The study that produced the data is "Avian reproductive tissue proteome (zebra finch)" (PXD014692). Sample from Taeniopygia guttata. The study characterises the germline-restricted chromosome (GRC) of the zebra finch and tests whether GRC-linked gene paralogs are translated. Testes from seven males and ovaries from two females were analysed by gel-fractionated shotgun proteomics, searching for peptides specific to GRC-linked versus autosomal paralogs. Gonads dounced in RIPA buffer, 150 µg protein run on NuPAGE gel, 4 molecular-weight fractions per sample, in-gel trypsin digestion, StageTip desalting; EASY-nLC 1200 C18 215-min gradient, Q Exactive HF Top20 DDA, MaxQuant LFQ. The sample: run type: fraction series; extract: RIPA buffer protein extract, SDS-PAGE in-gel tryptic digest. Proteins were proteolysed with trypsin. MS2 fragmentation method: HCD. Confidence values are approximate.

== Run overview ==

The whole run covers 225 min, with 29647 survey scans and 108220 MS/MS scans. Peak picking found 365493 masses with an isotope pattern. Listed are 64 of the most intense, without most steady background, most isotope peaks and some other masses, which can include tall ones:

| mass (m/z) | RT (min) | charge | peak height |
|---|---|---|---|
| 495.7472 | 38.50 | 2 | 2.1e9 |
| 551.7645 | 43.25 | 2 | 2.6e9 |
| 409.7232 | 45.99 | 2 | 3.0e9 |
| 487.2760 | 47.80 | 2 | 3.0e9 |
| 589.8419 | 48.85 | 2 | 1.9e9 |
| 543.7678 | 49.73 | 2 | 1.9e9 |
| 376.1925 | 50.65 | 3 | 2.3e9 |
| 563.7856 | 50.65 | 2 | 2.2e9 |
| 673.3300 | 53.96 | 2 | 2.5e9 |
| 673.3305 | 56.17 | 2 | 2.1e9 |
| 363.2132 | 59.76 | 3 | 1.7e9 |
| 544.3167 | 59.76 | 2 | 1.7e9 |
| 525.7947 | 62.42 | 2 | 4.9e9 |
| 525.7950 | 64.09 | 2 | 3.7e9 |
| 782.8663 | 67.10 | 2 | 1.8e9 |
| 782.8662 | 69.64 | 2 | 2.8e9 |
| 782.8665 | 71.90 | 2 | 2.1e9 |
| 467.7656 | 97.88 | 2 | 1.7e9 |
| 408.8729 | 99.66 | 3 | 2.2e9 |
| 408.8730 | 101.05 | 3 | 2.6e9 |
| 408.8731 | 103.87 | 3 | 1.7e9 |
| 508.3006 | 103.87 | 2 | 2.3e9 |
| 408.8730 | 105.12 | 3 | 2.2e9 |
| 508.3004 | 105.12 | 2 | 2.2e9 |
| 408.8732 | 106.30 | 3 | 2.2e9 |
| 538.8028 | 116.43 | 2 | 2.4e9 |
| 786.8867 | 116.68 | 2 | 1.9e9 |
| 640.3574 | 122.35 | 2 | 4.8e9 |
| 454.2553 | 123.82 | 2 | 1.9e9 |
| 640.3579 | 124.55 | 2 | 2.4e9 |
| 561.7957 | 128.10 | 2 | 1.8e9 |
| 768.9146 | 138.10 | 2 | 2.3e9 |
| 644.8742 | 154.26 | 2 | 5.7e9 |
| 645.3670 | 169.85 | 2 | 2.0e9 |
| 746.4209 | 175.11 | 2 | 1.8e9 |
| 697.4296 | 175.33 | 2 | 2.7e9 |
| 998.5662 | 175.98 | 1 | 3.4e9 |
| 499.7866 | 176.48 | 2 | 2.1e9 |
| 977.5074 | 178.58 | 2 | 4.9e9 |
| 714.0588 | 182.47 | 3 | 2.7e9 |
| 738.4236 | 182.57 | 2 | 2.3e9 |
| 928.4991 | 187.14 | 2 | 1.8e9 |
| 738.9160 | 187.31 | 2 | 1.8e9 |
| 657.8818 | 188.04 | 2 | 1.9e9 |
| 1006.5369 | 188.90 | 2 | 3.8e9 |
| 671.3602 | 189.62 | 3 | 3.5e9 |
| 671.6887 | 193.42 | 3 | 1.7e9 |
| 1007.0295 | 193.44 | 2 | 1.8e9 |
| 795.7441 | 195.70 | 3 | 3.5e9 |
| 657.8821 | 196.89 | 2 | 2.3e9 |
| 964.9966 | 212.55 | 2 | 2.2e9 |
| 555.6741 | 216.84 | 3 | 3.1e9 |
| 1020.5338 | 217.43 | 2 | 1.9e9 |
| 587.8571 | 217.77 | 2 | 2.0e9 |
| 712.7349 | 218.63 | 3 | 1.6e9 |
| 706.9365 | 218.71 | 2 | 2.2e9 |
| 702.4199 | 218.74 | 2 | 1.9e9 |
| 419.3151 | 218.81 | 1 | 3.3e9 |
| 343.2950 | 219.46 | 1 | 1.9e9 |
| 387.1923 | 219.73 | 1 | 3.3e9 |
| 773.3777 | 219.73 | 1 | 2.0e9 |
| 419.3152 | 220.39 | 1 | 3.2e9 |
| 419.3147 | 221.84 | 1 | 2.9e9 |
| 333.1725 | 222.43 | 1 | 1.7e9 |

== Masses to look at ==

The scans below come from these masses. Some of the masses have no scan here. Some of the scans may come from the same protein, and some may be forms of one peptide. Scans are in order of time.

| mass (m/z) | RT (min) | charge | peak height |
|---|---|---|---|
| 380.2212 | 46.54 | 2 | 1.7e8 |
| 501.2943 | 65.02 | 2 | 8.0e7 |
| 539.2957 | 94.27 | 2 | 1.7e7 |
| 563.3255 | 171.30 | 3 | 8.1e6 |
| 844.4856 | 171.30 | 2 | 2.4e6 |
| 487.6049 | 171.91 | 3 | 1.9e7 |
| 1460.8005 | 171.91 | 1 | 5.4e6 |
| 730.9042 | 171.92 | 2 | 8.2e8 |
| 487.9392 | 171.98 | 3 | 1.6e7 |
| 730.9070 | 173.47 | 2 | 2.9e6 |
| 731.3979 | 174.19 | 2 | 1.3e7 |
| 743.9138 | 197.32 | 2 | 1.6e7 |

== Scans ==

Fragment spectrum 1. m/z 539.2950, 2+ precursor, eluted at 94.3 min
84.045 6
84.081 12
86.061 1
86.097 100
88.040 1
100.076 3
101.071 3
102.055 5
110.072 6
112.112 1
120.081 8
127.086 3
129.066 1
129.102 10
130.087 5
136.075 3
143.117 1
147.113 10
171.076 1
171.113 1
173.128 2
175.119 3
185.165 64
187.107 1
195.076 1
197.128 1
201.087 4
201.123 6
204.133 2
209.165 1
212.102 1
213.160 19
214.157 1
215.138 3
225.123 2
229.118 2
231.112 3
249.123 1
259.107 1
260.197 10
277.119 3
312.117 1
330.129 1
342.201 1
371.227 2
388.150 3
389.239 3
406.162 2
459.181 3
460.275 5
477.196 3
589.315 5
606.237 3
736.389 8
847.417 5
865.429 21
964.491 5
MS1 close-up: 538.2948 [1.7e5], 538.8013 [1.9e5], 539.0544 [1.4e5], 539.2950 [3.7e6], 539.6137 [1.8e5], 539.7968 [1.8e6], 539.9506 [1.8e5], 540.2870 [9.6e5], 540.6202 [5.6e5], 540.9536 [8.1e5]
Best candidate: LVEFEAELK
How sure: near certain
Marked peaks:
ion	m/z
immonium E-H2O	84.045
immonium K-NH3	84.081
immonium L/I	86.097
immonium E	102.055
immonium F	120.081
y1-H2O+	129.102
y1-NH3+	130.087
y1+	147.113
a2+	185.165
internal EA	201.087
internal VE-CO	201.123
b2+	213.160
internal VE	229.118
internal EF-CO	249.123
internal EF-H2O	259.107
y2+	260.197
internal EF	277.119
internal EAE-H2O	312.117
internal EAE	330.129
b3+	342.201
y3-H2O+	371.227
internal EFE-H2O	388.150
y3+	389.239
internal EFE	406.162
y4+	460.275
internal EFEA	477.196
y5+	589.315
y6+	736.389
y7-H2O+	847.417
y7+	865.429
y8+	964.491

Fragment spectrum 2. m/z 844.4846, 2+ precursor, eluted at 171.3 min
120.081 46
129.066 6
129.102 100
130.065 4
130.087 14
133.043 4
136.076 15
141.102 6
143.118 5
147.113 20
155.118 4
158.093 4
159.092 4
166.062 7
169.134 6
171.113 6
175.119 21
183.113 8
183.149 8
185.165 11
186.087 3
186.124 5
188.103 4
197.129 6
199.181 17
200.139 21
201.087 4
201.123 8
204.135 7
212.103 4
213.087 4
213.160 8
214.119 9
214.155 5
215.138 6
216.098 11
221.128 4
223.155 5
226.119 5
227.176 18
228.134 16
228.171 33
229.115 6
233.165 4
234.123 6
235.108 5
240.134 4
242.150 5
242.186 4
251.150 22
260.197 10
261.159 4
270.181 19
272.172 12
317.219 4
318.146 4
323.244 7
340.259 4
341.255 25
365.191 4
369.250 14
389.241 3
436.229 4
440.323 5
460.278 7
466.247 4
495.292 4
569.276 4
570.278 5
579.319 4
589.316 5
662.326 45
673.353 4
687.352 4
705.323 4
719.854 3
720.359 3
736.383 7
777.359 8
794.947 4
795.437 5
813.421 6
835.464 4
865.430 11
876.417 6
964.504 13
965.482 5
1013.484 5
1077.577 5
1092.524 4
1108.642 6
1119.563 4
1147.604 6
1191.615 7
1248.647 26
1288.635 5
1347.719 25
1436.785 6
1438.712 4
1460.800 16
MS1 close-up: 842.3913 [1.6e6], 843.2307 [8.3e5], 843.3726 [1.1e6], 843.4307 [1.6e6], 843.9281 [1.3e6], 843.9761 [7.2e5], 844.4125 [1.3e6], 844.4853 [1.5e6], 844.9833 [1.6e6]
Compared with scan 1, the neutral mass is about 610.38 Da heavier. Shared peaks include scan 1's y1+, y2+, y3+, y4+, y5+, y6+, y7+ and y8+.
Best candidate: VKIVGNLVEFEAELK
How sure: near certain
Marked peaks:
ion	m/z
immonium F	120.081
y1-H2O+	129.102
y1-NH3+	130.087
y1+	147.113
b2+	228.171
y2-H2O+	242.186
y2+	260.197
internal IVG	270.181
b3-H2O+	323.244
b3+	341.255
y3+	389.241
b4+	440.323
y4+	460.278
y5+	589.316
y6+	736.383
y14++	794.947
y7+	865.430
y8+	964.504
y9+	1077.577
y10+	1191.615
y11+	1248.647
y12+	1347.719
y13+	1460.800

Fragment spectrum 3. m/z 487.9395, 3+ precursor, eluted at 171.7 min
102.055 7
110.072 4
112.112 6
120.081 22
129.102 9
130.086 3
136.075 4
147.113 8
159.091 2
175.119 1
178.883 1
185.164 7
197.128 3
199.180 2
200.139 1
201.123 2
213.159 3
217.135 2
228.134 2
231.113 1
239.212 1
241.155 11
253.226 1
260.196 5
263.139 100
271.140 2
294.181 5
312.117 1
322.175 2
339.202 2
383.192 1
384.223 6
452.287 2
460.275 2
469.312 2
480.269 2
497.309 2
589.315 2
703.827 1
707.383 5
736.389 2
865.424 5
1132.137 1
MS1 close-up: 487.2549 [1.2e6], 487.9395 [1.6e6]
Best candidate: IVGNLVEFEAELK picked at isotope +1
How sure: near certain
Marked peaks:
ion	m/z
immonium E	102.055
immonium F	120.081
y1-H2O+	129.102
y1-NH3+	130.086
y1+	147.113
a2+	185.164
b2+	213.159
y2+	260.196
internal VGN	271.140
b4+	384.223
y4+	460.275
a5+	469.312
b5+	497.309
y5+	589.315
y6+	736.389
y7+	865.424

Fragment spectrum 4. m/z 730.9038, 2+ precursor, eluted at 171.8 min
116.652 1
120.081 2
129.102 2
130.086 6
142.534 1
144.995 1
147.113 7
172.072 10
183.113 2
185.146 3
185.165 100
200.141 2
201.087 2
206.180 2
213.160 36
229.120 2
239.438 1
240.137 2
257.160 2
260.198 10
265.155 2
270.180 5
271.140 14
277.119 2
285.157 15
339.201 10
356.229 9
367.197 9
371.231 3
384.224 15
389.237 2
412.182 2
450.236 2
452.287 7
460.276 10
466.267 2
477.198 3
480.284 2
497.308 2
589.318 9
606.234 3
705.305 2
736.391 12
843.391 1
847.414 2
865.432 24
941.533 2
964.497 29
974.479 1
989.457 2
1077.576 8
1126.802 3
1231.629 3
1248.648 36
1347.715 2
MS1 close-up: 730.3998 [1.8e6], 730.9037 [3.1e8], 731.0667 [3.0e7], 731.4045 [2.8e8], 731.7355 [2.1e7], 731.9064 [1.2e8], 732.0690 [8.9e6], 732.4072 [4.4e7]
Relative to scan 2, this peptide measures about 227.16 Da lighter. Shared peaks include that scan's y4+, y5+, y6+, y7+, y8+, y9+, y11+ and y12+. Moved by the same mass: that scan's b4+ to 213.160 (b2+ here).
Best candidate: IVGNLVEFEAELK
How sure: near certain
Marked peaks:
ion	m/z
immonium F	120.081
y1-H2O+	129.102
y1-NH3+	130.086
y1+	147.113
internal GN	172.072
a2+	185.165
internal EA	201.087
b2+	213.160
internal VE	229.120
y2+	260.198
b3+	270.180
internal VGN	271.140
internal EF	277.119
internal GNL	285.157
a4+	356.229
b4-NH3+	367.197
y3-H2O+	371.231
b4+	384.224
y3+	389.237
y4+	460.276
internal EFEA	477.198
b5-NH3+	480.284
b5+	497.308
y5+	589.318
y6+	736.391
y7-H2O+	847.414
y7+	865.432
y8+	964.497
y9+	1077.576
y11-NH3+	1231.629
y11+	1248.648
y12+	1347.715

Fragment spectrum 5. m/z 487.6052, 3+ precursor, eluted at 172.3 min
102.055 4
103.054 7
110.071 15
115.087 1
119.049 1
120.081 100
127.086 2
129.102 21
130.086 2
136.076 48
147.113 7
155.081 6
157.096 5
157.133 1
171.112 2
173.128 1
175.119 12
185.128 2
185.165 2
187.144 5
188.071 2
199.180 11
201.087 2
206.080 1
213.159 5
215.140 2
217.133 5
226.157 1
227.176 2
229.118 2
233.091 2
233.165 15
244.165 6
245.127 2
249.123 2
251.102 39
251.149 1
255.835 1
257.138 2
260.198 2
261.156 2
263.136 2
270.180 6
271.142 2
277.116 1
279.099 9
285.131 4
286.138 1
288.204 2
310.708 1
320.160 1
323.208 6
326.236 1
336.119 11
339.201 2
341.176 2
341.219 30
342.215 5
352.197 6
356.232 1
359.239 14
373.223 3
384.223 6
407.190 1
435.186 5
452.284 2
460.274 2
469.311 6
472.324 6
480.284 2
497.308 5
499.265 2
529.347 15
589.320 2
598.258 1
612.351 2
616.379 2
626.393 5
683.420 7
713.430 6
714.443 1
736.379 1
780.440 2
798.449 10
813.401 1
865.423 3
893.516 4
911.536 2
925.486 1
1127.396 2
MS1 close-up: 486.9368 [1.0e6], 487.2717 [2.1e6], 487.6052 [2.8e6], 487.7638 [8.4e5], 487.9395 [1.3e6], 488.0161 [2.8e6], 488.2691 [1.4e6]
The same neutral mass as scan 4, in a different charge state and at about the same time. Shared peaks include scan 4's b4+, b5+, y1+, y2+, y4+, y5+, y6+ and y7+.
Best candidate: IVGNLVEFEAELK
How sure: near certain
Marked peaks:
ion	m/z
immonium E	102.055
immonium F	120.081
y1-H2O+	129.102
y1-NH3+	130.086
y1+	147.113
a2+	185.165
b2+	213.159
y2+	260.198
b3+	270.180
internal VGN	271.142
b4+	384.223
y4+	460.274
a5+	469.311
b5-NH3+	480.284
b5+	497.308
y5+	589.320
y6+	736.379
y7+	865.423

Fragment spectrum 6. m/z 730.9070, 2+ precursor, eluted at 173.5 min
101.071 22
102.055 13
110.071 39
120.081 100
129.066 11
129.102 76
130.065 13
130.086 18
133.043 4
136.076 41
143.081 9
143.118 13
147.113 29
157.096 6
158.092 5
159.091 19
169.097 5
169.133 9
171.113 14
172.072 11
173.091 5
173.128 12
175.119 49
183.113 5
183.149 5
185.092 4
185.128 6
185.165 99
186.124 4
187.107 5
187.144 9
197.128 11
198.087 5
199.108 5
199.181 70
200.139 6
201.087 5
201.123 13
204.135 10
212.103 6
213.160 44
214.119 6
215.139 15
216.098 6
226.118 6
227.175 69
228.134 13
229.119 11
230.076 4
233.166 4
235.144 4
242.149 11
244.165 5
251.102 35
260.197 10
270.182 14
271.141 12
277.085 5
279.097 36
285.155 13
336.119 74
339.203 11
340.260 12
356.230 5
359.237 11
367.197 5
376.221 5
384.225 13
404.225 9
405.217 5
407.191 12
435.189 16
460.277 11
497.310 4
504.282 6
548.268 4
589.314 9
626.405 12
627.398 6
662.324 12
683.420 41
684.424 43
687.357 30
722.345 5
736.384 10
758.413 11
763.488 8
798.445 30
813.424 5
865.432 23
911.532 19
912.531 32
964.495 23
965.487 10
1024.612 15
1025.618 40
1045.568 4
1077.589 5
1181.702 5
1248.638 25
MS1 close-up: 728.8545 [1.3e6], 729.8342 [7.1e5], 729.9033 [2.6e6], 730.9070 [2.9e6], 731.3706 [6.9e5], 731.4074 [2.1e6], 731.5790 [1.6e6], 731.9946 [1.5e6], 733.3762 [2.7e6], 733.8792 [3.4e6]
Same neutral mass as scan 5, at another charge. Recurring here: scan 5's b4+, b5+, y1+, y2+, y4+, y5+, y6+ and y7+.
Best candidate: IVGNLVEFEAELK
How sure: near certain
Marked peaks:
ion	m/z
immonium E	102.055
immonium F	120.081
y1-H2O+	129.102
y1-NH3+	130.086
y1+	147.113
a2+	185.165
b2+	213.160
y2+	260.197
b3+	270.182
internal VGN	271.141
internal GNL	285.155
a4+	356.230
b4-NH3+	367.197
b4+	384.225
y4+	460.277
b5+	497.310
y5+	589.314
y6+	736.384
y7+	865.432
y8+	964.495
y9+	1077.589
y11+	1248.638
Apparently also in the isolation window: DYGVLLDGPGIALR (2+, m/z 729.90): y1+ 175.119, b2+ 279.097, b3+ 336.119, b4+ 435.189, b5+ 548.268, y7+ 683.420, y8+ 798.445, y9+ 911.532, y10+ 1024.612

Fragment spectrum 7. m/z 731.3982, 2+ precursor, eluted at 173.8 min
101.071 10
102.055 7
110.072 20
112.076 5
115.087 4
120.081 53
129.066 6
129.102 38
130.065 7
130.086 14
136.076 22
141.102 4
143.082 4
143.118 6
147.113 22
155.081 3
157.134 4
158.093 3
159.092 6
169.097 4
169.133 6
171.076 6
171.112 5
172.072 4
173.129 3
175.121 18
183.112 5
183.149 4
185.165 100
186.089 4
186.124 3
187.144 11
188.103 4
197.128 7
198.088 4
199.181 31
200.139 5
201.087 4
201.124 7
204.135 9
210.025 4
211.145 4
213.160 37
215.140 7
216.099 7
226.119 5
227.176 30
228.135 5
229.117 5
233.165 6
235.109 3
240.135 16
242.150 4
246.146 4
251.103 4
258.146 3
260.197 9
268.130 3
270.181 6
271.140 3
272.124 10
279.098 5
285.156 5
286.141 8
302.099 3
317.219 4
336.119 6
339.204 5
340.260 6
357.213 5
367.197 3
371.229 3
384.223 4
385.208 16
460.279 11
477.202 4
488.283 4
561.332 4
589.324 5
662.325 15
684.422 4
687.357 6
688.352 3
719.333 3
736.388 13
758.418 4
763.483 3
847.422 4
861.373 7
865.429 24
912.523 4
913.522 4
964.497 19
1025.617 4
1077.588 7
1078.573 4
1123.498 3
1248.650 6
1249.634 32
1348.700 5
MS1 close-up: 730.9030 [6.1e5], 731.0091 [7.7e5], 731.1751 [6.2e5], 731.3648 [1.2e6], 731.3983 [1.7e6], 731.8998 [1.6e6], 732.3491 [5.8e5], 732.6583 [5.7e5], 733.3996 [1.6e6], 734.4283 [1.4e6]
Compared with scan 6, this peptide measures about 0.98 Da heavier. Shared peaks include scan 6's y1+, y2+, y4+, y5+, y6+, y7+, y8+ and y9+. Shifted by that mass: scan 6's b4+ to 385.208, y11+ to 1249.634.
Best candidate: IVGN(deam)LVEFEAELK
How sure: near certain
Marked peaks:
ion	m/z
immonium E	102.055
immonium F	120.081
y1-H2O+	129.102
y1-NH3+	130.086
y1+	147.113
a2+	185.165
internal EA	201.087
internal N(deam)L-CO	201.124
b2+	213.160
internal N(deam)L	229.117
y2+	260.197
b3+	270.181
internal VGN(deam)	272.124
internal GN(deam)L	286.141
a4+	357.213
b4-H2O+	367.197
y3-H2O+	371.229
b4+	385.208
y4+	460.279
internal EFEA	477.202
y5+	589.324
y6+	736.388
y7-H2O+	847.422
y7+	865.429
y8+	964.497
y9+	1077.588
y11+	1249.634
y12+	1348.700

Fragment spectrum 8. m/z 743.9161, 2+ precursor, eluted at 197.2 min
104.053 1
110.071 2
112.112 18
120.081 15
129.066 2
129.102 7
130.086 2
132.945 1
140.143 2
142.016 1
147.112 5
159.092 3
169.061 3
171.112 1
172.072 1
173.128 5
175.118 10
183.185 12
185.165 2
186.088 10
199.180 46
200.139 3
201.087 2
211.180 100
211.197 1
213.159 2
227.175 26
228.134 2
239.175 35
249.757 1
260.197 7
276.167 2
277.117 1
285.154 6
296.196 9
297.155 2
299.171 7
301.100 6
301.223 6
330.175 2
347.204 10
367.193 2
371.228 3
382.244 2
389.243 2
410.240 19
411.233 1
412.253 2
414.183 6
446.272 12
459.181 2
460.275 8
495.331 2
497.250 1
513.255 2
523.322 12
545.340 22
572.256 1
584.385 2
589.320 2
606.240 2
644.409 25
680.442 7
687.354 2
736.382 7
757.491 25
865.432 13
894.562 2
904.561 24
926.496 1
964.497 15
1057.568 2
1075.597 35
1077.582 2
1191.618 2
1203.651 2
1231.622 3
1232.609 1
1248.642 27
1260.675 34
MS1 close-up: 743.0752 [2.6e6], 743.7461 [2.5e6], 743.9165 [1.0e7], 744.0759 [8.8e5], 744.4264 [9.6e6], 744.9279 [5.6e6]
Relative to scan 6, the neutral mass is about 26.02 Da heavier. Recurring here: scan 6's y2+, y4+, y5+, y6+, y7+, y8+, y9+ and y11+. Shifted by that mass: that scan's b2+ to 239.175, b3+ to 296.196, b4+ to 410.240, b5+ to 523.322.
Best candidate: (+26)-IVGNLVEFEAELK
How sure: very likely
Marked peaks:
ion	m/z
a1+	112.112
immonium F	120.081
y1-H2O+	129.102
y1-NH3+	130.086
y1+	147.112
internal GN	172.072
internal LV-CO	185.165
internal NL-CO	200.139
internal EA	201.087
a2+	211.180
internal LV	213.159
internal NL	228.134
b2+	239.175
y2+	260.197
internal EF	277.117
internal GNL	285.154
b3+	296.196
y3-H2O+	371.228
a4+	382.244
y3+	389.243
b4+	410.240
y4+	460.275
a5+	495.331
b5+	523.322
y5+	589.320
y6+	736.382
y7+	865.432
y8+	964.497
y9+	1077.582
y10+	1191.618
y11-NH3+	1231.622
y11+	1248.642

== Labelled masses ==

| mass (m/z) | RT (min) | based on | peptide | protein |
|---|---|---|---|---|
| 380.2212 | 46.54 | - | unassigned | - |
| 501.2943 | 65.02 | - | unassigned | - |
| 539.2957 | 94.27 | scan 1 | LVEFEAELK | Putative thioredoxin (B5G118) |
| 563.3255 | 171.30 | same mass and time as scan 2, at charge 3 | VKIVGNLVEFEAELK | Putative thioredoxin (B5G118) |
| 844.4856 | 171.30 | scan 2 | VKIVGNLVEFEAELK | Putative thioredoxin (B5G118) |
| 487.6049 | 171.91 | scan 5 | IVGNLVEFEAELK | Putative thioredoxin (B5G118) |
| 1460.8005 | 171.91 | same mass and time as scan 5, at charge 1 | IVGNLVEFEAELK | Putative thioredoxin (B5G118) |
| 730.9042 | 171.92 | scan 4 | IVGNLVEFEAELK | Putative thioredoxin (B5G118) |
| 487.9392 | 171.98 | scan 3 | IVGNLVEFEAELK picked at isotope +1 | Putative thioredoxin (B5G118) |
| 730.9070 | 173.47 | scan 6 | IVGNLVEFEAELK | Putative thioredoxin (B5G118) |
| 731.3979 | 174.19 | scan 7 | IVGN(deam)LVEFEAELK | Putative thioredoxin (B5G118) |
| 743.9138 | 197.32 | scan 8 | (+26)-IVGNLVEFEAELK | Putative thioredoxin (B5G118) |

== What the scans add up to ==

- Scans 1, 2, 3, 4, 5, 6, 7 and 8: 3 peptides of Putative thioredoxin (B5G118). These scans cover residues 2-16 of its 46 residues.